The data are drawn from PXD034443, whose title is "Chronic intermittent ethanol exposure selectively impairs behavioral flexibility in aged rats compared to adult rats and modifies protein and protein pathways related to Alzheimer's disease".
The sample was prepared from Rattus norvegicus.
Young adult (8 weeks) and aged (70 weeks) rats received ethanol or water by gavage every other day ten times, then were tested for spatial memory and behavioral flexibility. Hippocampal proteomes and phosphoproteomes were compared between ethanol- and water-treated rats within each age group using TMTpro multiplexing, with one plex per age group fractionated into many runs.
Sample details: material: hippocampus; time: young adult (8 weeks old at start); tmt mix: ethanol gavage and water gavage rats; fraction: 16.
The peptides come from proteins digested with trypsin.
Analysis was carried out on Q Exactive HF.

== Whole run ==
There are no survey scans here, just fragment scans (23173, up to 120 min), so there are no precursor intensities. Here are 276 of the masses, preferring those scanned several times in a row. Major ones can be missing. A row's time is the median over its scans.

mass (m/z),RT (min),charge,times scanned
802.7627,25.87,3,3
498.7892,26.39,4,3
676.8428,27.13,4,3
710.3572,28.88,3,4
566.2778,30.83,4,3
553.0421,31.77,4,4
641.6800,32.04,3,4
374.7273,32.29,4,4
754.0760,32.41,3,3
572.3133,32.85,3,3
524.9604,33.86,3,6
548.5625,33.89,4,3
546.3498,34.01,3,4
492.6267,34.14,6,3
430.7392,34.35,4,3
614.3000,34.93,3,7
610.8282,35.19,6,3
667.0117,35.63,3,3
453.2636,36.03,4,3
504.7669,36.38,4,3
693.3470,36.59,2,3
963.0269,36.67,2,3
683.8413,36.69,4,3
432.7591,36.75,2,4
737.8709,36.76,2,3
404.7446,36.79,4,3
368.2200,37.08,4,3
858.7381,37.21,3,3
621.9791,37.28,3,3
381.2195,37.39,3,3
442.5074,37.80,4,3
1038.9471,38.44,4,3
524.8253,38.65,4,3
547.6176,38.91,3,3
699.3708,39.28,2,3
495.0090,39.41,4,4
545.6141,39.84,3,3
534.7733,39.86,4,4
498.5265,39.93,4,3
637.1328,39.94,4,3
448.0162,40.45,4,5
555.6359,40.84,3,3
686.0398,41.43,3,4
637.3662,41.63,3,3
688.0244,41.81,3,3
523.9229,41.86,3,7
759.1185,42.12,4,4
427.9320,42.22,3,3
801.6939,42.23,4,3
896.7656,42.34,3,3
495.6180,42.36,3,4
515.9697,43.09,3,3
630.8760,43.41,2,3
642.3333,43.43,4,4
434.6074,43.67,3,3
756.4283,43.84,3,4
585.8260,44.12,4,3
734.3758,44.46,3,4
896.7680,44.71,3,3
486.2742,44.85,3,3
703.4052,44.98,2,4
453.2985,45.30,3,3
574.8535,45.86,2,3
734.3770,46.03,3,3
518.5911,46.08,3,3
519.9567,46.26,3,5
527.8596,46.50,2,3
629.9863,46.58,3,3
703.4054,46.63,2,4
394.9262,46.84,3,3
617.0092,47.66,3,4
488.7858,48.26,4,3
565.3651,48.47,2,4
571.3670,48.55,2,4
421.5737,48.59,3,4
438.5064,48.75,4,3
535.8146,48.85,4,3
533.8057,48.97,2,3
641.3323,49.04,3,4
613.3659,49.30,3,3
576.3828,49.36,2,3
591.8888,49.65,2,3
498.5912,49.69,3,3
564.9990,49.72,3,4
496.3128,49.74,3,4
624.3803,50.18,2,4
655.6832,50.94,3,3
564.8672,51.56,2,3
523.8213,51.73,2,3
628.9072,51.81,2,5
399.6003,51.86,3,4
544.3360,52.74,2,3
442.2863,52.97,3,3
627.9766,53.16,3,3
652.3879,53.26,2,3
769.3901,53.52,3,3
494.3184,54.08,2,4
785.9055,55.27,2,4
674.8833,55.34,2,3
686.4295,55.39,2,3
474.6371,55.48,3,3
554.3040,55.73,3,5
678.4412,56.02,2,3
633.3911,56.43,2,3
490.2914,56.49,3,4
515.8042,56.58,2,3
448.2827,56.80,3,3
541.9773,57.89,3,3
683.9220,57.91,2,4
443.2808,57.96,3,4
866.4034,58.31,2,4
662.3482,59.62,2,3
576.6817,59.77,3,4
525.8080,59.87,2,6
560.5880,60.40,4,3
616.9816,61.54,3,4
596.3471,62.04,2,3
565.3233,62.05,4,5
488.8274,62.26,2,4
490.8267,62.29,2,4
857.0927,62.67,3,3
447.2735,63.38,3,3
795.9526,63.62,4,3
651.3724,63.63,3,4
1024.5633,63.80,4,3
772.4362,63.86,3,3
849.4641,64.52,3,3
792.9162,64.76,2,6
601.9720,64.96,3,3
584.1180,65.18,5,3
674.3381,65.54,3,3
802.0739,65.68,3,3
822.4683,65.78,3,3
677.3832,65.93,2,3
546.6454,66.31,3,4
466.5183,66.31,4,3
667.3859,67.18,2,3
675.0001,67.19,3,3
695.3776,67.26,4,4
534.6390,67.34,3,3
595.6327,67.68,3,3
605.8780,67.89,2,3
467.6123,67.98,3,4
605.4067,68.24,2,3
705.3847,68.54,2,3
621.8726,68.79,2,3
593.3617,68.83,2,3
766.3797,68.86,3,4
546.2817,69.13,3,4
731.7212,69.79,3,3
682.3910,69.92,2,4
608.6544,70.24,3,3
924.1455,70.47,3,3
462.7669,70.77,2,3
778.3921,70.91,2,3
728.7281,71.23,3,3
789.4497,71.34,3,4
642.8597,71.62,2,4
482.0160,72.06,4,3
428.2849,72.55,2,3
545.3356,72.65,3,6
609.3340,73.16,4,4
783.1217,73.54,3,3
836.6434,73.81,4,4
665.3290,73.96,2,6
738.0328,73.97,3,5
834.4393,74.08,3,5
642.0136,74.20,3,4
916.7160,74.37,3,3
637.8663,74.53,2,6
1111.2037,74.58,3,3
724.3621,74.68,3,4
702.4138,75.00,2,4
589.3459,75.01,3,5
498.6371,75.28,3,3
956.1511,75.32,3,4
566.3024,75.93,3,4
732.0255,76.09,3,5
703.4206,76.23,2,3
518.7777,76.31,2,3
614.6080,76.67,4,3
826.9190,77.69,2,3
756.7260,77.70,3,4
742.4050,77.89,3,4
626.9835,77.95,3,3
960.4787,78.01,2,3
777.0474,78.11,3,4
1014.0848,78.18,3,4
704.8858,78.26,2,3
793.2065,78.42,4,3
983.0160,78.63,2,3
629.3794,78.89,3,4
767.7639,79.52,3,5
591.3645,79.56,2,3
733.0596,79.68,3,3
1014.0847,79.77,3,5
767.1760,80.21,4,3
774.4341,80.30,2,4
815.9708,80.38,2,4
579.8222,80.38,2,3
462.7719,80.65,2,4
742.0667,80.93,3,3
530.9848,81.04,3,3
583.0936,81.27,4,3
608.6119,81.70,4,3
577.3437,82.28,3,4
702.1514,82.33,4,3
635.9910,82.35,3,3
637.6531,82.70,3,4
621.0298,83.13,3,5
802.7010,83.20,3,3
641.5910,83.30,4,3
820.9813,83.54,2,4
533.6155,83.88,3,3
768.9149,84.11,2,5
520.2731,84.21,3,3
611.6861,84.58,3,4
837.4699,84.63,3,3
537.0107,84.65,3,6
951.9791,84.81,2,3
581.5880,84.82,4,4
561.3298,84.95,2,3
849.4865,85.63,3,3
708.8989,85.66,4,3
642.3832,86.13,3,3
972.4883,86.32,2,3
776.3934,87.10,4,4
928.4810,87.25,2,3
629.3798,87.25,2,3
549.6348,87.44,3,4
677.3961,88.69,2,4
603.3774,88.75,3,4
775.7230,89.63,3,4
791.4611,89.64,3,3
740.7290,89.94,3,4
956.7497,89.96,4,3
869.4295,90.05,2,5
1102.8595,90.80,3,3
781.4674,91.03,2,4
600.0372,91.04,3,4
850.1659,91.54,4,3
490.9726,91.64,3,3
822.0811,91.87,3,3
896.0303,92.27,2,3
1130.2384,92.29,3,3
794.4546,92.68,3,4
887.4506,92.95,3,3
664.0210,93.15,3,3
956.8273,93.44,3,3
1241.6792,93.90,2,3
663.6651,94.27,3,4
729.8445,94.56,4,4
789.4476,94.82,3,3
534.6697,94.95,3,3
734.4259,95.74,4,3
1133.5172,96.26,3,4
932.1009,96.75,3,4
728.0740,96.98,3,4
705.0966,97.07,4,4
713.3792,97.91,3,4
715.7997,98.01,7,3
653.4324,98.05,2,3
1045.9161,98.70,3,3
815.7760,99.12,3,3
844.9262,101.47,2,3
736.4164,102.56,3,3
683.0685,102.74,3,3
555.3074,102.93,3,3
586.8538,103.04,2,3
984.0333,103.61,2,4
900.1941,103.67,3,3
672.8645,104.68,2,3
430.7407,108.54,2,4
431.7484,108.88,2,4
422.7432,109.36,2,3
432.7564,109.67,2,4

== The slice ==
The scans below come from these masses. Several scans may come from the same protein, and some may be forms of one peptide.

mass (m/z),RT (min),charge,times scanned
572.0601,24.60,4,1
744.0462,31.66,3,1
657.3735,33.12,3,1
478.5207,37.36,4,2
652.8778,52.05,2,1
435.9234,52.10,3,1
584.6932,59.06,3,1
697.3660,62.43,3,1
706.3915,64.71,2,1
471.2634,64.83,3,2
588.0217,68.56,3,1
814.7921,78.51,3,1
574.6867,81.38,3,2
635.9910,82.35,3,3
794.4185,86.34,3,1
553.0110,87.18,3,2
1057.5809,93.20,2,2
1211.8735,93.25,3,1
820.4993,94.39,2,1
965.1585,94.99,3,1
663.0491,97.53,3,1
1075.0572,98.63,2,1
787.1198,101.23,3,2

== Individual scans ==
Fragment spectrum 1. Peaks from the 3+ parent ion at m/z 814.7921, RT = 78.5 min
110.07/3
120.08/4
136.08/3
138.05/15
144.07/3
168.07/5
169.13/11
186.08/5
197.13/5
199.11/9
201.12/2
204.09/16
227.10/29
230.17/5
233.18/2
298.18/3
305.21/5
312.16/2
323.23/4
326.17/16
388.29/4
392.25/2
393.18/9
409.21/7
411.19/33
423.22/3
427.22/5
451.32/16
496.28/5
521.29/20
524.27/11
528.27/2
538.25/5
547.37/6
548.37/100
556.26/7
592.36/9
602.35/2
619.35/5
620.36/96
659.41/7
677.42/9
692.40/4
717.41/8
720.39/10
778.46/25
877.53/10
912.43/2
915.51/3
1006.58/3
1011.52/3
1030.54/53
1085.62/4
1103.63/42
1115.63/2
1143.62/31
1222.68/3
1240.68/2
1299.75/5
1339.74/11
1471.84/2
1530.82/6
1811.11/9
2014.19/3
Leading candidate: [TMTpro]-SEVPPTDIPVPEVTEPK[TMTpro]
How sure: very strong, 99%
Protein: Glucosidase 2 subunit beta (Prkcsh, F7EM53)
Identified fragments: 169.13 is internal-VP-CO; 197.13 is internal-VP; 199.11 is internal-PT; 201.12 is internal-VT; 227.10 is internal-PE; 305.21 is whole tag; 326.17 is internal-EVP; 392.25 is b1+; 411.19 is internal-PPTD; 423.22 is internal-EVPP; 427.22 is internal-PTDI; 451.32 is y1+; 521.29 is b2+; 524.27 is internal-PPTDI; 548.37 is y2+; 556.26 is internal-PEVTE; 592.36 is a3+; 602.35 is b3-H2O+; 620.36 is b3+; 659.41 is y3-H2O+; 677.42 is y3+; 717.41 is b4+; 778.46 is y4+; 877.53 is y5+; 915.51 is b6+; 1006.58 is y6+; 1030.54 is b7+; 1085.62 is y7-H2O+; 1103.63 is y7+; 1115.63 is a8+; 1143.62 is b8+; 1222.68 is b9-H2O+; 1240.68 is b9+; 1299.75 is y9+; 1339.74 is b10+

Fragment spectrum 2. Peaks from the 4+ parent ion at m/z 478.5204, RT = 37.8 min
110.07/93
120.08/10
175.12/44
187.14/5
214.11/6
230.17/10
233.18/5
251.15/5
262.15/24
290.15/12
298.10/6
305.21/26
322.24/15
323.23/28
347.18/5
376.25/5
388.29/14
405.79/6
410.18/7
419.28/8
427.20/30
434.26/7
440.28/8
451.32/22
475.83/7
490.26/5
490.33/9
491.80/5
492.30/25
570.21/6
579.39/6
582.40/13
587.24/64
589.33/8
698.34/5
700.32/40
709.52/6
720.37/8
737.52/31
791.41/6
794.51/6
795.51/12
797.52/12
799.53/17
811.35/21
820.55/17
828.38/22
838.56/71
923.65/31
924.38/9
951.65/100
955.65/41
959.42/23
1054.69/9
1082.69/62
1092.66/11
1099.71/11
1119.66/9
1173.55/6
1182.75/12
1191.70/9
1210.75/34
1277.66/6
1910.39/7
Leading candidate: [TMTpro]-K[TMTpro]TIMQLC[Carbamidomethyl]HDR picked at isotope +1
How sure: very strong, 99%
Protein: DNA-directed RNA polymerases I, II, and III subunit RPABC1 (Polr2e, B0BNE2)
Identified fragments: 110.07 is imm. H; 175.12 is y1+; 214.11 is y3++; 290.15 is y2+; 298.10 is internal-C[Carbamidomethyl]H; 305.21 is whole tag; 410.18 is y3-NH3+; 427.20 is y3+; 570.21 is y4-NH3+; 587.24 is y4+; 700.32 is y5+; 709.52 is a1+; 737.52 is b1+; 811.35 is y6-NH3+; 820.55 is b2-H2O+; 828.38 is y6+; 838.56 is b2+; 923.65 is a3+; 951.65 is b3+; 959.42 is y7+; 1054.69 is a4+; 1082.69 is b4+; 1173.55 is y9+; 1182.75 is a5+; 1210.75 is b5+

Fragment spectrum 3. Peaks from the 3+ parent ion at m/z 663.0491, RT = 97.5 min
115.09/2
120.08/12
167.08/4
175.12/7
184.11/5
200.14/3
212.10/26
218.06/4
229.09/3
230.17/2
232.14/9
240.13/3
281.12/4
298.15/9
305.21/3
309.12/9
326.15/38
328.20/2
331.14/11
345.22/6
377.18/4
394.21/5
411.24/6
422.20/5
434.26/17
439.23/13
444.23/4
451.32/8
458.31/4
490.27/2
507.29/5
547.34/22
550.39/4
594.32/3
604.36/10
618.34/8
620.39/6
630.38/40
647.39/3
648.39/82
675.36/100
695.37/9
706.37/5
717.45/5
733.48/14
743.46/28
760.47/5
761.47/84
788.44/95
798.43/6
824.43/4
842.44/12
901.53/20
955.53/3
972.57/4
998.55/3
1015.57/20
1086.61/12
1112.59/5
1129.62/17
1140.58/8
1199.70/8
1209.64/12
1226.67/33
Leading candidate: [TMTpro]-ELTIPNNLIGC[Carbamidomethyl]IIGR
How sure: very strong, 99%
Protein: Poly(rC) binding protein 1 (Pcbp1, A0A8I6AH91)
Identified fragments: 175.12 is y1+; 184.11 is internal-PN-CO; 212.10 is internal-PN; 218.06 is internal-GC[Carbamidomethyl]; 229.09 is internal-NN; 232.14 is y2+; 305.21 is whole tag; 326.15 is internal-PNN; 328.20 is y3-NH3+; 331.14 is internal-IGC[Carbamidomethyl]; 345.22 is y3+; 434.26 is b1+; 439.23 is internal-IPNN; 444.23 is internal-LIGC[Carbamidomethyl]; 458.31 is y4+; 547.34 is b2+; 618.34 is y5+; 620.39 is a3+; 630.38 is b3-H2O+; 648.39 is b3+; 675.36 is y6+; 733.48 is a4+; 743.46 is b4-H2O+; 761.47 is b4+; 788.44 is y7+; 901.53 is y8+; 972.57 is b6+; 998.55 is y9-NH3+; 1015.57 is y9+; 1086.61 is b7+; 1112.59 is y10-NH3+; 1129.62 is y10+; 1199.70 is b8+; 1209.64 is y11-NH3+; 1226.67 is y11+

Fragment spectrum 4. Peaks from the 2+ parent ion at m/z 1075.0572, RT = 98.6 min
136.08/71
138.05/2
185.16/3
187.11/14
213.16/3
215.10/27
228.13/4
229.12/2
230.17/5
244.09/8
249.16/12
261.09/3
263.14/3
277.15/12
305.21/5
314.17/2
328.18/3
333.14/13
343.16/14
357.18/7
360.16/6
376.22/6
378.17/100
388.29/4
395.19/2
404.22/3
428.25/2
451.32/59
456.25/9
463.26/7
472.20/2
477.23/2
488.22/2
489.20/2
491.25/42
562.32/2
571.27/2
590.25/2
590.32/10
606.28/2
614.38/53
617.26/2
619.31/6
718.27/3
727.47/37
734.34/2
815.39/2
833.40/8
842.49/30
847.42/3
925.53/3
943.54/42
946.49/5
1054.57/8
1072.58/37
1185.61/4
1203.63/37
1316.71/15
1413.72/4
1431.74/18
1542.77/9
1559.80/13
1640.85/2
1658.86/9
Leading candidate: DVYIVQDLMETDLYK[TMTpro]
How sure: very strong, 99%
Protein: Mitogen-activated protein kinase 1 (Mapk1, P63086) (or a close relative)
Identified fragments: 136.08 is imm. Y; 185.16 is internal-IV-CO; 187.11 is a2+; 213.16 is internal-IV; 215.10 is b2+; 228.13 is internal-VQ; 229.12 is internal-DL; 244.09 is internal-QD; 249.16 is internal-YI-CO; 261.09 is internal-ME; 263.14 is internal-VY; 277.15 is internal-YI; 305.21 is whole tag; 343.16 is internal-VQD; 357.18 is internal-QDL; 360.16 is b3-H2O+; 376.22 is internal-VYI; 378.17 is b3+; 451.32 is y1+; 456.25 is internal-IVQD; 463.26 is a4+; 488.22 is internal-QDLM; 489.20 is internal-DLME; 491.25 is b4+; 562.32 is a5+; 590.32 is b5+; 614.38 is y2+; 727.47 is y3+; 815.39 is b7-H2O+; 833.40 is b7+; 842.49 is y4+; 925.53 is y5-H2O+; 943.54 is y5+; 946.49 is b8+; 1054.57 is y6-H2O+; 1072.58 is y6+; 1185.61 is y7-H2O+; 1203.63 is y7+; 1316.71 is y8+; 1413.72 is y9-H2O+; 1431.74 is y9+; 1542.77 is y10-NH3+; 1559.80 is y10+; 1640.85 is y11-H2O+; 1658.86 is y11+

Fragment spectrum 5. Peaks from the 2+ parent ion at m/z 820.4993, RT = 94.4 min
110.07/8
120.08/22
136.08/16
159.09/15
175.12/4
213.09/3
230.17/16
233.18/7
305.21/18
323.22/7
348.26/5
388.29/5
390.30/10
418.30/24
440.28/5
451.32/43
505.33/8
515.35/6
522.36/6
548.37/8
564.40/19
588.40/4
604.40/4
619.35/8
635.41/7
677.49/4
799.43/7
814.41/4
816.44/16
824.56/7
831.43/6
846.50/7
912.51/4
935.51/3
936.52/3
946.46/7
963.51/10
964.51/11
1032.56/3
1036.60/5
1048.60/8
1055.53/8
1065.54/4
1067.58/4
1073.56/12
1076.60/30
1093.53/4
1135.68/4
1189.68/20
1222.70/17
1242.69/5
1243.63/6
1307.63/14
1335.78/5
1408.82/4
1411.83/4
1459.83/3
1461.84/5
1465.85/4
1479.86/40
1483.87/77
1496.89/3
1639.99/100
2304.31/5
Leading candidate: [TMTpro]-ISVN[Ammonia-loss]DFIIK[TMTpro]
How sure: moderate, 75%
Protein: Dihydrolipoyllysine-residue acetyltransferase component of pyruvate dehydrogenase complex, mitochondrial (Dlat, P08461), if the peptide is right
Identified fragments: 120.08 is imm. F; 305.21 is whole tag; 390.30 is a1+; 418.30 is b1+; 451.32 is y1+; 505.33 is b2+; 564.40 is y2+; 604.40 is b3+; 677.49 is y3+; 816.44 is b5+; 824.56 is y4+; 935.51 is a6+; 936.52 is a6+ iso1; 963.51 is b6+; 964.51 is b6+ iso1; 1036.60 is y6+; 1048.60 is a7+; 1076.60 is b7+; 1135.68 is y7+; 1189.68 is b8+; 1222.70 is y8+; 1639.99 is p+

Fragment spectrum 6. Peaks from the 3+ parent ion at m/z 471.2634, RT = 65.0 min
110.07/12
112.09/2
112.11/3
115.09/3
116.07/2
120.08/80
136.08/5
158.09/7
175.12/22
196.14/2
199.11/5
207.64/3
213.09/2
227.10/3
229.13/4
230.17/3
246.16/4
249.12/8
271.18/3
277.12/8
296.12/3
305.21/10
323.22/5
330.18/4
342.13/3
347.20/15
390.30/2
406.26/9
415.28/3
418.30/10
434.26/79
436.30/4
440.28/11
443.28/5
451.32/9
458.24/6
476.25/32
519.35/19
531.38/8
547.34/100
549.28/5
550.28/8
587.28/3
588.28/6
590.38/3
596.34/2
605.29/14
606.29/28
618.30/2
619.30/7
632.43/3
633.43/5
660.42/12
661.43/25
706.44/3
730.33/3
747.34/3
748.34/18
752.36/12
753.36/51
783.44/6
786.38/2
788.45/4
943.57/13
Leading candidate: [TMTpro]-ELIFEETAR
How sure: very strong, 99%
Protein: Mitogen-activated protein kinase 1 (Mapk1, P63086)
Identified fragments: 112.09 is imm. R-NH3; 120.08 is imm. F; 158.09 is y1-NH3+; 175.12 is y1+; 229.13 is y2-NH3+; 246.16 is y2+; 249.12 is internal-FE-CO; 277.12 is internal-FE; 305.21 is whole tag; 330.18 is y3-NH3+; 347.20 is y3+; 406.26 is a1+; 434.26 is b1+; 458.24 is y4-H2O+; 476.25 is y4+; 519.35 is a2+; 547.34 is b2+; 587.28 is y5-H2O+; 605.29 is y5+; 632.43 is a3+; 660.42 is b3+; 752.36 is y6+

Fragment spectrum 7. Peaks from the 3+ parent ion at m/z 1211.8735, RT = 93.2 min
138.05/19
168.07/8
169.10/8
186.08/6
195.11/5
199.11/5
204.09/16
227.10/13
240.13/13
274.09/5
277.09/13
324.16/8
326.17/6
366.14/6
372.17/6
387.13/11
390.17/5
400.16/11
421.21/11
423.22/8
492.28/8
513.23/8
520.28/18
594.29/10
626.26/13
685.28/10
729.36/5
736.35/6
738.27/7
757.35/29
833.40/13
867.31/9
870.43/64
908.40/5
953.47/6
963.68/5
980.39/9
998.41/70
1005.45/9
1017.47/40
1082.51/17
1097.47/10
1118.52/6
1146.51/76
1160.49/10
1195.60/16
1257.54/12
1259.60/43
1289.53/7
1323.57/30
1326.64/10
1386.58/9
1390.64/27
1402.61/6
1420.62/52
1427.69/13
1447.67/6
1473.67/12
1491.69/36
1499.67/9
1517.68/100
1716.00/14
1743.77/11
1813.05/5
Leading candidate: [TMTpro]-C[Carbamidomethyl]EYLM[Oxidation]ELMTPAAC[Carbamidomethyl]PEPPPEVPTDGDHDEL
How sure: very strong, 99%
Protein: Glucosidase 2 subunit beta (Prkcsh, F7EM53)
Identified fragments: 169.10 is internal-PA; 195.11 is internal-PP; 199.11 is internal-TP; 227.10 is internal-PE; 240.13 is internal-PAA; 277.09 is internal-M[Oxidation]E; 324.16 is internal-PEP; 326.17 is internal-PEV; 387.13 is internal-C[Carbamidomethyl]PE; 390.17 is internal-LM[Oxidation]E; 400.16 is internal-PAAC[Carbamidomethyl]; 421.21 is internal-PEPP; 423.22 is internal-PPEV; 513.23 is y4+; 520.28 is internal-PPPEV; 594.29 is b2+; 626.26 is internal-PAAC[Carbamidomethyl]PE; 685.28 is y6+; 729.36 is a3+; 757.35 is b3+; 870.43 is b4+; 953.47 is b5-CH4SO+; 980.39 is y9-H2O+; 998.41 is y9+; 1017.47 is b5+; 1082.51 is b6-CH4SO+; 1097.47 is y10+; 1118.52 is a6+; 1146.51 is b6+; 1195.60 is b7-CH4SO+; 1259.60 is b7+; 1323.57 is y12+; 1326.64 is b8-CH4SO+; 1390.64 is b8+; 1402.61 is y13-H2O+; 1420.62 is y13+; 1427.69 is b9-CH4SO+; 1473.67 is b9-H2O+; 1491.69 is b9+; 1499.67 is y14-H2O+; 1517.68 is y14+; 1743.77 is y16+

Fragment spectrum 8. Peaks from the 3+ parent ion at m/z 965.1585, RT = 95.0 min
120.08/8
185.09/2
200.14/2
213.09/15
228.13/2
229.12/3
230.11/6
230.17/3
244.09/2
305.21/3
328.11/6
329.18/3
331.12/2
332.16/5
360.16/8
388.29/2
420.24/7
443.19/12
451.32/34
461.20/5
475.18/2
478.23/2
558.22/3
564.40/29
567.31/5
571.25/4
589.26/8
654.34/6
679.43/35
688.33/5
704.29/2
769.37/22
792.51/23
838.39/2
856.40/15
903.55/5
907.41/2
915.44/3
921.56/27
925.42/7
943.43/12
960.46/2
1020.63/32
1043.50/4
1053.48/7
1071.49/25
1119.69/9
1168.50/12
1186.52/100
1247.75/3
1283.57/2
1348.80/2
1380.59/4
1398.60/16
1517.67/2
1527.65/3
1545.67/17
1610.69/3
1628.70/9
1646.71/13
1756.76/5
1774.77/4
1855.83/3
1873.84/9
Leading candidate: [TMTpro]-DFSDSSQDPDFTQVVELDLK[TMTpro]
How sure: very strong, 99%
Protein: Cytoplasmic aconitate hydratase (Aco1, Q63270)
Identified fragments: 120.08 is imm. F; 185.09 is internal-DP-CO; 200.14 is internal-QV-CO; 213.09 is internal-DP; 228.13 is internal-QV; 229.12 is internal-VE; 230.11 is internal-TQ; 244.09 is internal-QD; 305.21 is whole tag; 328.11 is internal-DPD; 329.18 is internal-TQV; 331.12 is internal-SQD; 360.16 is internal-PDF; 420.24 is b1+; 451.32 is y1+; 461.20 is internal-PDFT; 475.18 is internal-DPDF; 564.40 is y2+; 567.31 is b2+; 589.26 is internal-PDFTQ; 654.34 is b3+; 679.43 is y3+; 688.33 is internal-PDFTQV; 769.37 is b4+; 792.51 is y4+; 838.39 is b5-H2O+; 856.40 is b5+; 903.55 is y5-H2O+; 915.44 is a6+; 921.56 is y5+; 925.42 is b6-H2O+; 943.43 is b6+; 1020.63 is y6+; 1043.50 is a7+; 1053.48 is b7-H2O+; 1071.49 is b7+; 1119.69 is y7+; 1168.50 is b8-H2O+; 1186.52 is b8+; 1247.75 is y8+; 1283.57 is b9+; 1348.80 is y9+; 1380.59 is b10-H2O+; 1398.60 is b10+; 1517.67 is a11+; 1527.65 is b11-H2O+; 1545.67 is b11+; 1628.70 is b12-H2O+; 1646.71 is b12+; 1756.76 is b13-H2O+; 1774.77 is b13+; 1855.83 is b14-H2O+; 1873.84 is b14+

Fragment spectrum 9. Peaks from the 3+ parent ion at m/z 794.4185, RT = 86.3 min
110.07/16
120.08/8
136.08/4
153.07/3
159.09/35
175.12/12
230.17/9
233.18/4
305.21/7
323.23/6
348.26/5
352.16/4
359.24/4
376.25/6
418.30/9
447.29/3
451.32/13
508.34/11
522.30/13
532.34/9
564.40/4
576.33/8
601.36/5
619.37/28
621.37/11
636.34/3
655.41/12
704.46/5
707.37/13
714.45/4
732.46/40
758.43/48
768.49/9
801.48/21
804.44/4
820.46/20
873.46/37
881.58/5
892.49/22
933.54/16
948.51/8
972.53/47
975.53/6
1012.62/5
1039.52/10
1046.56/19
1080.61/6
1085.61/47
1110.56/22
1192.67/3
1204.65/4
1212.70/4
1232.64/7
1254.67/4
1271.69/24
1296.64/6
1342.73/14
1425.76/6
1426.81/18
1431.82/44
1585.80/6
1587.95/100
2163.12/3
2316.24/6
Leading candidate: [TMTpro]-LNSLC[Carbamidomethyl]M[Oxidation]AWLVDHVYAIR
How sure: very strong, 99%
Protein: Protein phosphatase 2 scaffold subunit A alpha (Ppp2r1a, A0ABK0M661)
Identified fragments: 110.07 is imm. H; 136.08 is imm. Y; 159.09 is imm. W; 175.12 is y1+; 305.21 is whole tag; 352.16 is internal-VDH; 359.24 is y3+; 418.30 is b1+; 522.30 is y4+; 532.34 is b2+; 601.36 is b3-H2O+; 619.37 is b3+; 621.37 is y5+; 636.34 is y10++; 704.46 is a4+; 714.45 is b4-H2O+; 732.46 is b4+; 758.43 is y6+; 873.46 is y7+; 892.49 is b5+; 972.53 is y8+; 975.53 is b6-CH4SO+; 1039.52 is b6+; 1046.56 is b7-CH4SO+; 1085.61 is y9+; 1110.56 is b7+; 1232.64 is b8-CH4SO+; 1254.67 is y10-NH3+; 1271.69 is y10+; 1296.64 is b8+; 1342.73 is y11+; 1425.76 is y12-CH4SO+; 1585.80 is y13-CH4SO+

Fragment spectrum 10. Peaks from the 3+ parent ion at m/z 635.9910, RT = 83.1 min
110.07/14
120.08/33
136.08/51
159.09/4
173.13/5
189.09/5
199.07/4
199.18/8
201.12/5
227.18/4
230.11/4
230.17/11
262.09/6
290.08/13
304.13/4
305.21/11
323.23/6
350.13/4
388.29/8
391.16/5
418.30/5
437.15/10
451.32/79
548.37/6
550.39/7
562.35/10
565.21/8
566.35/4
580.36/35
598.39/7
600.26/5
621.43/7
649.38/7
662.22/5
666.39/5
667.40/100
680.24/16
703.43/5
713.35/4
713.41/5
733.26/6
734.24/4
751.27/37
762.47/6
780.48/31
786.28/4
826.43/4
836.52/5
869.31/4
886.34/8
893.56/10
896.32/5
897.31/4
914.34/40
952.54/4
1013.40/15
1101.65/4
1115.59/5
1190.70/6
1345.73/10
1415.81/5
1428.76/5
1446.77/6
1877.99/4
Leading candidate: C[Carbamidomethyl]EFQDAYVLLSEK[TMTpro]
How sure: very strong, 99%
Protein: 60 kDa heat shock protein, mitochondrial (Hspd1, P63039)
Identified fragments: 120.08 is imm. F; 136.08 is imm. Y; 173.13 is internal-LS-CO; 199.18 is internal-LL-CO; 201.12 is internal-LS; 227.18 is internal-LL; 262.09 is a2+; 290.08 is b2+; 305.21 is whole tag; 350.13 is internal-DAY; 391.16 is internal-FQD; 437.15 is b3+; 451.32 is y1+; 562.35 is y2-H2O+; 565.21 is b4+; 580.36 is y2+; 649.38 is y3-H2O+; 662.22 is b5-H2O+; 667.40 is y3+; 680.24 is b5+; 733.26 is b6-H2O+; 734.24 is b6-NH3+; 751.27 is b6+; 762.47 is y4-H2O+; 780.48 is y4+; 886.34 is a7+; 893.56 is y5+; 896.32 is b7-H2O+; 897.31 is b7-NH3+; 914.34 is b7+; 1013.40 is b8+

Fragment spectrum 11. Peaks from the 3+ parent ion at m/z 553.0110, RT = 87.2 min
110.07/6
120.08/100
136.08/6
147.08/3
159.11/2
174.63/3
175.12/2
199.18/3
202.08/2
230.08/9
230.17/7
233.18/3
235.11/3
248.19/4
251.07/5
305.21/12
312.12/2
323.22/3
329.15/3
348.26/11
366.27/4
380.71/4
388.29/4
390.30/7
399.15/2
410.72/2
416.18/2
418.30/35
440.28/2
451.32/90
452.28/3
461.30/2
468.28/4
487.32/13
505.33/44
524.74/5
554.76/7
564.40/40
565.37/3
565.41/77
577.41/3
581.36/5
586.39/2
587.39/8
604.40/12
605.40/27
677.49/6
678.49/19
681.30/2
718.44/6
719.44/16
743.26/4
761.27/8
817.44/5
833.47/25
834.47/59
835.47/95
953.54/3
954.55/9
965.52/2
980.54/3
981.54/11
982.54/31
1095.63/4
Leading candidate: [TMTpro]-ISVNDFIIK[TMTpro]
How sure: very strong, 99%
Protein: Dihydrolipoyllysine-residue acetyltransferase component of pyruvate dehydrogenase complex, mitochondrial (Dlat, P08461)
Identified fragments: 120.08 is imm. F; 202.08 is internal-ND-CO; 230.08 is internal-ND; 305.21 is whole tag; 329.15 is internal-VND; 390.30 is a1+; 416.18 is internal-SVND; 418.30 is b1+; 451.32 is y1+; 487.32 is b2-H2O+; 505.33 is b2+; 564.40 is y2+; 586.39 is b3-H2O+; 604.40 is b3+; 677.49 is y3+; 718.44 is b4+; 833.47 is b5+; 980.54 is b6+

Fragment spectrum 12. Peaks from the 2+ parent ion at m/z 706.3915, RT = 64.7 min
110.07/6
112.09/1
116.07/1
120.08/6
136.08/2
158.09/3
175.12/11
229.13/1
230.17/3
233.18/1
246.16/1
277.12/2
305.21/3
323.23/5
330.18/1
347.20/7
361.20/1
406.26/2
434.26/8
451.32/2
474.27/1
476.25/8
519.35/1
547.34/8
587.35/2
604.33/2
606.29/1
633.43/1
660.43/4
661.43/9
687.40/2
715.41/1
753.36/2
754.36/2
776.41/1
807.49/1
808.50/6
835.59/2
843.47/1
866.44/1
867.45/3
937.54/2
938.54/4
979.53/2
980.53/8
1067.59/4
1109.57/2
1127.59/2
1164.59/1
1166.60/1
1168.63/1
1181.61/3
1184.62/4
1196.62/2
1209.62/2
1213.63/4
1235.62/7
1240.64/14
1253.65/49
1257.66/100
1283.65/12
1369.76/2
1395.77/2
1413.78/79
The same neutral mass as scan 6, in a different charge state and at about the same time. The peaks in common include that scan's b1+, b2+, b3+, y1+, y2+, y3+ and y4+.
Leading candidate: [TMTpro]-ELIFEETAR
How sure: strong, 90%
Protein: Mitogen-activated protein kinase 1 (Mapk1, P63086)
Identified fragments: 112.09 is imm. R-NH3; 120.08 is imm. F; 158.09 is y1-NH3+; 175.12 is y1+; 229.13 is y2-NH3+; 246.16 is y2+; 305.21 is whole tag; 330.18 is y3-NH3+; 347.20 is y3+; 406.26 is a1+; 434.26 is b1+; 476.25 is y4+; 519.35 is a2+; 547.34 is b2+; 660.43 is b3+; 807.49 is b4+

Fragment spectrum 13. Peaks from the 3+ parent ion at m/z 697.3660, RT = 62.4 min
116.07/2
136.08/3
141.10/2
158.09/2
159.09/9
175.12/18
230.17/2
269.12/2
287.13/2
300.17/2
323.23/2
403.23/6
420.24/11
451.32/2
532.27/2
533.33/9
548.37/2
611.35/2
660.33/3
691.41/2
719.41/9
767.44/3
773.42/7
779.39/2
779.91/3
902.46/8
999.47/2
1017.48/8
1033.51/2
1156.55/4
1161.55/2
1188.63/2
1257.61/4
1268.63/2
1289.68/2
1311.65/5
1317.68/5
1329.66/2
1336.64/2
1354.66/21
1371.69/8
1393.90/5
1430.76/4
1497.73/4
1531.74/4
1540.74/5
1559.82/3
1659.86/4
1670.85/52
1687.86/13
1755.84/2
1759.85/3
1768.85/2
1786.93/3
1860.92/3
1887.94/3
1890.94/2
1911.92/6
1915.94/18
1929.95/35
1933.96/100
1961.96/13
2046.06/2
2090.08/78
Leading candidate: [TMTpro]-DIWPTRDEIQEVER
How sure: very strong, 99%
Protein: Cytoplasmic aconitate hydratase (Aco1, Q63270)
Identified fragments: 158.09 is y1-NH3+; 159.09 is imm. W; 175.12 is y1+; 287.13 is y2-NH3+; 300.17 is internal-IW; 403.23 is y3+; 420.24 is b1+; 532.27 is y4+; 533.33 is b2+; 660.33 is y5+; 691.41 is a3+; 719.41 is b3+; 773.42 is y6+; 779.39 is y12++; 779.91 is b10++; 902.46 is y7+; 999.47 is y8-H2O+; 1017.48 is y8+; 1156.55 is y9-NH3+; 1188.63 is b7+; 1257.61 is y10-NH3+; 1289.68 is a8+; 1317.68 is b8+; 1354.66 is y11-NH3+; 1371.69 is y11+; 1430.76 is b9+; 1540.74 is y12-NH3+; 1659.86 is a11+; 1670.85 is y13+; 1687.86 is b11+; 1786.93 is b12+; 2090.08 is p+

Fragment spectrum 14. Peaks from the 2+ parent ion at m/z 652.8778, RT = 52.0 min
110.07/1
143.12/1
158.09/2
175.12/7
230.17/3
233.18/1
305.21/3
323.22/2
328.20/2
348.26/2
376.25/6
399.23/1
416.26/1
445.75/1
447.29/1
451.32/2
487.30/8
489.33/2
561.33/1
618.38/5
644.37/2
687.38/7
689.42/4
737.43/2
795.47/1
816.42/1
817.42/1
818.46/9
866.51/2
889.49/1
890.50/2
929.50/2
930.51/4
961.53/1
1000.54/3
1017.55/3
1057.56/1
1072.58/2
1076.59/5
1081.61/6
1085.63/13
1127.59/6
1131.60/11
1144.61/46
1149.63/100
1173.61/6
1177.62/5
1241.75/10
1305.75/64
Leading candidate: [TMTpro]-ALEAEAAGLR
How sure: very strong, 99%
Protein: Myosin heavy chain 14 (Myh14, A0A8I6A9A3)
Identified fragments: 158.09 is y1-NH3+; 175.12 is y1+; 305.21 is whole tag; 328.20 is y3-NH3+; 348.26 is a1+; 376.25 is b1+; 399.23 is y4-NH3+; 416.26 is y4+; 487.30 is y5+; 489.33 is b2+; 618.38 is b3+; 687.38 is y7+; 689.42 is b4+; 816.42 is y8+; 817.42 is y8+ iso1; 818.46 is b5+; 889.49 is b6+; 929.50 is y9+; 1017.55 is b8+

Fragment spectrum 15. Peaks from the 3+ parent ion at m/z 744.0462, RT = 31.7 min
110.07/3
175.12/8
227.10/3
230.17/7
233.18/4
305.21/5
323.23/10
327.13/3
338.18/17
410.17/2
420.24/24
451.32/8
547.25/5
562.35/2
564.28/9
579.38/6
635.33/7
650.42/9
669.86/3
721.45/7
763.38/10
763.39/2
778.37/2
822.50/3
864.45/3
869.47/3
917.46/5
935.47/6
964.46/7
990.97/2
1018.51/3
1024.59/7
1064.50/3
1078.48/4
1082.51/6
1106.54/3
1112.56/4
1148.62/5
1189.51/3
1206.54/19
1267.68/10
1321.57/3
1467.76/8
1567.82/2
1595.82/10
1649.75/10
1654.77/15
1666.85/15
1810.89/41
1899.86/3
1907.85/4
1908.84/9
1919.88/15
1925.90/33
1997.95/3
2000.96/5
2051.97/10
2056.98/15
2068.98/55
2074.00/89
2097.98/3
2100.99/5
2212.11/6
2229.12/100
Leading candidate: [TMTpro]-NTDQATM[Oxidation]PDNTAAQK[TMTpro]
How sure: strong, 90%
Protein: Myosin heavy chain 14 (Myh14, A0A8I6A9A3)
Identified fragments: 305.21 is whole tag; 451.32 is y1+; 562.35 is y2-NH3+; 579.38 is y2+; 635.33 is b3+; 650.42 is y3+; 721.45 is y4+; 763.39 is b4+; 822.50 is y5+; 917.46 is b6-H2O+; 935.47 is b6+; 1018.51 is b7-CH4SO+; 1064.50 is b7-H2O+; 1082.51 is b7+; 1148.62 is y8+; 1595.82 is y12+

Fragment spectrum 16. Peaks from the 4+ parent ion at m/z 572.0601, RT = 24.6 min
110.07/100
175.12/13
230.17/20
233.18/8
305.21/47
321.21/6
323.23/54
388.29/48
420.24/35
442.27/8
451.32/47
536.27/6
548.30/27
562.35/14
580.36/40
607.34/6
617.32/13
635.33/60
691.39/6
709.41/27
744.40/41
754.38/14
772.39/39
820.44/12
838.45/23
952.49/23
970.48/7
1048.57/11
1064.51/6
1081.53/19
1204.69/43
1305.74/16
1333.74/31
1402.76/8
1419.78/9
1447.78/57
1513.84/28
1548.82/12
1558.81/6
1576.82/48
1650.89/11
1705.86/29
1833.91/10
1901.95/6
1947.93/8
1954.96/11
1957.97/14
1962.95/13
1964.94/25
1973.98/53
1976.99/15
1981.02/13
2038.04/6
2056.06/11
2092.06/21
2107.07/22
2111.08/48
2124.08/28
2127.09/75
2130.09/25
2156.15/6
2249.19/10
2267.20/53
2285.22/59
Leading candidate: [TMTpro]-DQSHK[TMTpro]ENEEEK[TMTpro]
How sure: very strong, 99%
Protein: Bifunctional coenzyme A synthase (Coasy, Q5XIA5)
Identified fragments: 110.07 is imm. H; 305.21 is whole tag; 420.24 is b1+; 451.32 is y1+; 548.30 is b2+; 562.35 is y2-H2O+; 580.36 is y2+; 607.34 is a3+; 617.32 is b3-H2O+; 635.33 is b3+; 691.39 is y3-H2O+; 709.41 is y3+; 744.40 is a4+; 754.38 is b4-H2O+; 772.39 is b4+; 820.44 is y4-H2O+; 838.45 is y4+; 952.49 is y5+; 1064.51 is y6-NH3+; 1081.53 is y6+; 1204.69 is b5+; 1305.74 is a6+; 1333.74 is b6+; 1419.78 is a7+; 1447.78 is b7+; 1513.84 is y7+; 1548.82 is a8+; 1558.81 is b8-H2O+; 1576.82 is b8+; 1650.89 is y8+; 1705.86 is b9+; 2285.22 is p+

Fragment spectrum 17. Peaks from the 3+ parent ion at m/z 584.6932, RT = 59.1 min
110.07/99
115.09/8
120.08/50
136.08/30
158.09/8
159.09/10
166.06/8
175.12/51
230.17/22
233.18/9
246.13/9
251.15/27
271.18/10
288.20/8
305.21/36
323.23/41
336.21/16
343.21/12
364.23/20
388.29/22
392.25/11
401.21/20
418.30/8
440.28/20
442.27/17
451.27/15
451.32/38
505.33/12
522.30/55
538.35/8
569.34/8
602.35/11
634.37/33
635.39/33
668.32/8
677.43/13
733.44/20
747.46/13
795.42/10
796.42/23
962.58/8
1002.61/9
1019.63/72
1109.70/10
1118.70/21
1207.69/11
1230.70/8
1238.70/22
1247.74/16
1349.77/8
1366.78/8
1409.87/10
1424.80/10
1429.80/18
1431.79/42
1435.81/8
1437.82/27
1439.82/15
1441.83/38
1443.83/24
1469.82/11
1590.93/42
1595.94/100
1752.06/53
Leading candidate: [TMTpro]-SIEVPFK[TMTpro]PAR
How sure: very strong, 99%
Protein: Cytoplasmic aconitate hydratase (Aco1, Q63270)
Identified fragments: 120.08 is imm. F; 158.09 is y1-NH3+; 175.12 is y1+; 305.21 is whole tag; 343.21 is y3+; 392.25 is b1+; 505.33 is b2+; 634.37 is b3+; 677.43 is internal-PFK[TMTpro]; 733.44 is b4+; 1002.61 is y6-NH3+; 1019.63 is y6+; 1118.70 is y7+; 1247.74 is y8+; 1409.87 is b7+; 1752.06 is p+

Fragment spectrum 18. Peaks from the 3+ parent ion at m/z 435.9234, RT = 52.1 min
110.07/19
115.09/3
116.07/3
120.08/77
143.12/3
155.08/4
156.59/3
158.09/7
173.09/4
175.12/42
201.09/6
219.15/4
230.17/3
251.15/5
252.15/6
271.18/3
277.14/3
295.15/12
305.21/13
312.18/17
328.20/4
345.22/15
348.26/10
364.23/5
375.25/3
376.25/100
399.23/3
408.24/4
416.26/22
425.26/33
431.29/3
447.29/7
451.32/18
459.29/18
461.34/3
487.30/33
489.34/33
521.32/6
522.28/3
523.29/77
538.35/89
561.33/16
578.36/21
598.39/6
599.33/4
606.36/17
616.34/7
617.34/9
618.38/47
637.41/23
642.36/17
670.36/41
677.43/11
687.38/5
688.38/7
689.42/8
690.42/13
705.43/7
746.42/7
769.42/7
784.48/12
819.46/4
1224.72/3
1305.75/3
Leading candidate: [TMTpro]-ALEAEAAGLR picked at isotope +1
How sure: very strong, 99%
Protein: Myosin heavy chain 14 (Myh14, A0A8I6A9A3)
Identified fragments: 158.09 is y1-NH3+; 175.12 is y1+; 271.18 is y2-NH3+; 305.21 is whole tag; 328.20 is y3-NH3+; 345.22 is y3+; 348.26 is a1+; 376.25 is b1+; 399.23 is y4-NH3+; 416.26 is y4+; 461.34 is a2+; 487.30 is y5+; 489.34 is b2+; 616.34 is y6+; 617.34 is y6+ iso1; 618.38 is b3+; 670.36 is y7-NH3+; 687.38 is y7+; 688.38 is y7+ iso1; 689.42 is b4+; 690.42 is b4+ iso1

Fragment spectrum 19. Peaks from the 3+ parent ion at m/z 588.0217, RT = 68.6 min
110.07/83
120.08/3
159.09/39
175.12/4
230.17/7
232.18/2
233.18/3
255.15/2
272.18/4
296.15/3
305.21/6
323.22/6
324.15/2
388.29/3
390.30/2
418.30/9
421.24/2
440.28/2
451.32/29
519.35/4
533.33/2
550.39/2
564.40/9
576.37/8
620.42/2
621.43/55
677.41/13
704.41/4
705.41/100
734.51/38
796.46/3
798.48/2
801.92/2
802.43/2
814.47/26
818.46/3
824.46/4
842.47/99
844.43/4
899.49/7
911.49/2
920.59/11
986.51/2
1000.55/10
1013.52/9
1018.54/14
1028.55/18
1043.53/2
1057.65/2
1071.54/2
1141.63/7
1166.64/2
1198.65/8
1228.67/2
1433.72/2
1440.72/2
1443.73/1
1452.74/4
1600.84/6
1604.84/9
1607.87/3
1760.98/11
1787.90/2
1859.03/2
Leading candidate: [TMTpro]-LTGEHWLGLK[TMTpro]
How sure: very strong, 99%
Protein: Fibrinogen C domain containing 1 (Fibcd1, D4ADA1)
Identified fragments: 110.07 is imm. H; 159.09 is imm. W; 296.15 is internal-HW-CO; 305.21 is whole tag; 324.15 is internal-HW; 390.30 is a1+; 418.30 is b1+; 451.32 is y1+; 519.35 is b2+; 564.40 is y2+; 576.37 is b3+; 621.43 is y3+; 677.41 is a4+; 705.41 is b4+; 734.51 is y4+; 814.47 is a5+; 824.46 is b5-H2O+; 842.47 is b5+; 920.59 is y5+; 1000.55 is a6+; 1028.55 is b6+; 1057.65 is y6+; 1141.63 is b7+; 1198.65 is b8+

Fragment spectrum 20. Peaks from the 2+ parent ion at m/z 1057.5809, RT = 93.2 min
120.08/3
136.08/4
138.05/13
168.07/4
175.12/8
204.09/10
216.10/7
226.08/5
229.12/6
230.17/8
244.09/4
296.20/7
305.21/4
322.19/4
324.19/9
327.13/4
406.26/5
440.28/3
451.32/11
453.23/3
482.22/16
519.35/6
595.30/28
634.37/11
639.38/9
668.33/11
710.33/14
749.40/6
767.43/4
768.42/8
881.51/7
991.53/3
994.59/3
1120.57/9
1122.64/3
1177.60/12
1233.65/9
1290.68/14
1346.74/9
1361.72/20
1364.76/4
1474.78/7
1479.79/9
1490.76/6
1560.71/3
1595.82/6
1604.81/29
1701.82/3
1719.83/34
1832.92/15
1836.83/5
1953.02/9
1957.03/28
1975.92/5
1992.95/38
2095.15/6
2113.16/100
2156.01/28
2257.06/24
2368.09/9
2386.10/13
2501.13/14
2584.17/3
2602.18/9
Leading candidate: [TMTpro]-TLN[Deamidated]DELEIIEGMK[TMTpro]
How sure: strong, 90%
Protein: 60 kDa heat shock protein, mitochondrial (Hspd1, P63039)
Identified fragments: 305.21 is whole tag; 406.26 is b1+; 451.32 is y1+; 519.35 is b2+; 634.37 is b3+; 639.38 is y3+; 749.40 is b4+; 768.42 is y4+; 881.51 is y5+; 991.53 is b6+; 994.59 is y6+; 1120.57 is b7+; 1233.65 is b8+; 1346.74 is b9+; 1595.82 is y11+

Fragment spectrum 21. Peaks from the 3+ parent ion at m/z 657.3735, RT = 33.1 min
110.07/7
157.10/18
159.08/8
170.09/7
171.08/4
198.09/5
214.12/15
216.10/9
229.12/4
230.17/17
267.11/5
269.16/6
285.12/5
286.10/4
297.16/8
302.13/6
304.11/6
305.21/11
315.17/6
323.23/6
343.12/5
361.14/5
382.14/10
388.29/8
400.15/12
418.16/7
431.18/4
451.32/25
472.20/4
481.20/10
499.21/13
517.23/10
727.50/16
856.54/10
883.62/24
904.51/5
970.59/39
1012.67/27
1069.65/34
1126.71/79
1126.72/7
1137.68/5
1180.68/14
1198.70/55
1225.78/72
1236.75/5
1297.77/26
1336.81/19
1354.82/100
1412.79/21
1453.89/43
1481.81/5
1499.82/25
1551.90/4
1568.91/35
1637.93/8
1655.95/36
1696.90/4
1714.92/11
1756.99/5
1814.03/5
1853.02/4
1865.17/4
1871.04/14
Leading candidate: VGGTSDVEVNEK[TMTpro]K[TMTpro]
How sure: very strong, 99%
Protein: 60 kDa heat shock protein, mitochondrial (Hspd1, P63039)
Identified fragments: 157.10 is b2+; 159.08 is internal-GT; 198.09 is internal-GGT-H2O; 214.12 is b3+; 216.10 is internal-GGT; 229.12 is internal-VE; 286.10 is internal-TSD-H2O; 297.16 is b4-H2O+; 304.11 is internal-TSD; 305.21 is whole tag; 315.17 is b4+; 361.14 is internal-GTSD; 431.18 is internal-SDVE; 451.32 is y1+; 472.20 is internal-EVNE; 499.21 is b6-H2O+; 517.23 is b6+; 883.62 is y2+; 1012.67 is y3+; 1126.71 is y4+; 1225.78 is y5+; 1336.81 is y6-H2O+; 1354.82 is y6+; 1453.89 is y7+; 1551.90 is y8-NH3+; 1568.91 is y8+; 1637.93 is y9-H2O+; 1655.95 is y9+; 1756.99 is y10+; 1853.02 is y12-H2O+; 1871.04 is y12+

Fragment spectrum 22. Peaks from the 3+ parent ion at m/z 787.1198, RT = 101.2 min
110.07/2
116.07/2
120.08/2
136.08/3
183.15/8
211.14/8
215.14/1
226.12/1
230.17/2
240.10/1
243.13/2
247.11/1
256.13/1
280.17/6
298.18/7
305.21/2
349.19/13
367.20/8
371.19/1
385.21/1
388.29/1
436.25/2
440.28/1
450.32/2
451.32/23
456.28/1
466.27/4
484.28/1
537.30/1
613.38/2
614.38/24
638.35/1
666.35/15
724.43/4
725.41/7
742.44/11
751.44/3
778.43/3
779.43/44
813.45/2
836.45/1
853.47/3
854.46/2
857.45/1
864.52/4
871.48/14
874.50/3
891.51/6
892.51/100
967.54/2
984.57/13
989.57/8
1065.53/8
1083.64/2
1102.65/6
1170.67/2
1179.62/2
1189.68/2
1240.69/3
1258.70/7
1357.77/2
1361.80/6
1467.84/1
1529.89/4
Leading candidate: [TMTpro]-MTELLPLSSVLEQYK[TMTpro]
How sure: very strong, 99%
Protein: Noelin-2 (Olfm2, Q568Y7)
Identified fragments: 136.08 is imm. Y; 183.15 is internal-LP-CO; 211.14 is internal-LP; 215.14 is internal-EL-CO; 243.13 is internal-EL; 280.17 is internal-PLS-H2O; 298.18 is internal-PLS; 305.21 is whole tag; 371.19 is internal-LEQ; 385.21 is internal-PLSS; 436.25 is b1+; 451.32 is y1+; 484.28 is y5-NH3++; 537.30 is b2+; 614.38 is y2+; 638.35 is a3+; 666.35 is b3+; 724.43 is y3-H2O+; 725.41 is y3-NH3+; 742.44 is y3+; 751.44 is a4+; 779.43 is b4+; 853.47 is y4-H2O+; 854.46 is y4-NH3+; 864.52 is a5+; 871.48 is y4+; 874.50 is b5-H2O+; 892.51 is b5+; 967.54 is y5-NH3+; 984.57 is y5+; 989.57 is b6+; 1083.64 is y6+; 1102.65 is b7+; 1170.67 is y7+; 1189.68 is b8+; 1258.70 is b9-H2O+; 1357.77 is b10-H2O+; 1467.84 is y10+

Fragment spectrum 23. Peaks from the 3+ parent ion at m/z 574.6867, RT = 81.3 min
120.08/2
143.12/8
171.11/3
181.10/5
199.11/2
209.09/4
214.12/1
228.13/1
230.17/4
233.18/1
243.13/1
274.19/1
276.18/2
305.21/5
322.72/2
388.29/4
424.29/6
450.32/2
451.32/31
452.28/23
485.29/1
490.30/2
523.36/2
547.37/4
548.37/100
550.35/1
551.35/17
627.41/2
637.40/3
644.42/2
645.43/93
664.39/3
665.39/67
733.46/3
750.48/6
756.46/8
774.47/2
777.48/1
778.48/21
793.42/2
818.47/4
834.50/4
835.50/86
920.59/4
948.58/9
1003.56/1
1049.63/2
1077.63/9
Leading candidate: [TMTpro]-FVNLGIEPPK[TMTpro]
How sure: very strong, 99%
Protein: 26S proteasome regulatory subunit 7 (Psmc2, Q63347)
Identified fragments: 120.08 is imm. F; 143.12 is internal-LG-CO; 171.11 is internal-LG; 214.12 is internal-VN; 228.13 is internal-NL; 243.13 is internal-IE; 305.21 is whole tag; 424.29 is a1+; 451.32 is y1+; 452.28 is b1+; 523.36 is a2+; 548.37 is y2+; 551.35 is b2+; 627.41 is y3-H2O+; 637.40 is a3+; 645.43 is y3+; 665.39 is b3+; 750.48 is a4+; 756.46 is y4-H2O+; 774.47 is y4+; 778.48 is b4+; 818.47 is b5-NH3+; 835.50 is b5+; 920.59 is a6+; 948.58 is b6+; 1049.63 is a7+; 1077.63 is b7+

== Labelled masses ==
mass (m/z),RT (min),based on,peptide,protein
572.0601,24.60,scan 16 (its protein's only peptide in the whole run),[TMTpro]-DQSHK[TMTpro]ENEEEK[TMTpro],Coasy (rests on one peptide)
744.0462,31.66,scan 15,[TMTpro]-NTDQATM[Oxidation]PDNTAAQK[TMTpro],Myh14
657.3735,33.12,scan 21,VGGTSDVEVNEK[TMTpro]K[TMTpro],Hspd1
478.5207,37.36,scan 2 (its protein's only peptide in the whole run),[TMTpro]-K[TMTpro]TIMQLC[Carbamidomethyl]HDR picked at isotope +1,Polr2e (rests on one peptide)
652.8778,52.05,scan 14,[TMTpro]-ALEAEAAGLR,Myh14
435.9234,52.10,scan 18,[TMTpro]-ALEAEAAGLR picked at isotope +1,Myh14
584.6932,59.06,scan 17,[TMTpro]-SIEVPFK[TMTpro]PAR,Aco1
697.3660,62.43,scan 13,[TMTpro]-DIWPTRDEIQEVER,Aco1
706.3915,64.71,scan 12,[TMTpro]-ELIFEETAR,Mapk1
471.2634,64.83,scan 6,[TMTpro]-ELIFEETAR,Mapk1
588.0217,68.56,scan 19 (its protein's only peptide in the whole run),[TMTpro]-LTGEHWLGLK[TMTpro],Fibcd1 (rests on one peptide)
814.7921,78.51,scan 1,[TMTpro]-SEVPPTDIPVPEVTEPK[TMTpro],Prkcsh
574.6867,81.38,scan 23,[TMTpro]-FVNLGIEPPK[TMTpro],Psmc2
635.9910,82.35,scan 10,C[Carbamidomethyl]EFQDAYVLLSEK[TMTpro],Hspd1
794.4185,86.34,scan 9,[TMTpro]-LNSLC[Carbamidomethyl]M[Oxidation]AWLVDHVYAIR,Ppp2r1a
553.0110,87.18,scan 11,[TMTpro]-ISVNDFIIK[TMTpro],Dlat
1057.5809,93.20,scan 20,[TMTpro]-TLN[Deamidated]DELEIIEGMK[TMTpro],Hspd1
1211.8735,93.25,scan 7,[TMTpro]-C[Carbamidomethyl]EYLM[Oxidation]ELMTPAAC[Carbamidomethyl]PEPPPEVPTDGDHDEL,Prkcsh
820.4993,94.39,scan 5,[TMTpro]-ISVN[Ammonia-loss]DFIIK[TMTpro] (uncertain),"Dlat, if the peptide is right"
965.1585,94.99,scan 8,[TMTpro]-DFSDSSQDPDFTQVVELDLK[TMTpro],Aco1
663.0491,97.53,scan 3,[TMTpro]-ELTIPNNLIGC[Carbamidomethyl]IIGR,Pcbp1
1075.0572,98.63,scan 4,DVYIVQDLMETDLYK[TMTpro],Mapk1 (or a close relative)
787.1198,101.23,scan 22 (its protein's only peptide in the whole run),[TMTpro]-MTELLPLSSVLEQYK[TMTpro],Olfm2 (rests on one peptide)

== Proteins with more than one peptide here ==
- Scans 1 and 7: 2 peptides of Glucosidase 2 subunit beta (Prkcsh, F7EM53). These scans cover residues 281-297 and 497-525 of its 525 residues.
- Scans 4, 6 and 12: 2 peptides of Mitogen-activated protein kinase 1 (Mapk1, P63086). These scans cover residues 98-112 and 343-351 of its 358 residues. 1 of the peptides could also come from a close relative.
- Scans 8, 13 and 17: 3 peptides of Cytoplasmic aconitate hydratase (Aco1, Q63270). These scans cover residues 73-82, 345-364 and 588-601 of its 889 residues.
- Scans 10, 20 and 21: 3 peptides of 60 kDa heat shock protein, mitochondrial (Hspd1, P63039). These scans cover residues 206-218, 237-249 and 406-418 of its 573 residues.
- Scans 14, 15 and 18: 2 peptides of Myosin heavy chain 14 (Myh14, A0A8I6A9A3). These scans cover residues 389-403 and 1402-1411 of its 2041 residues.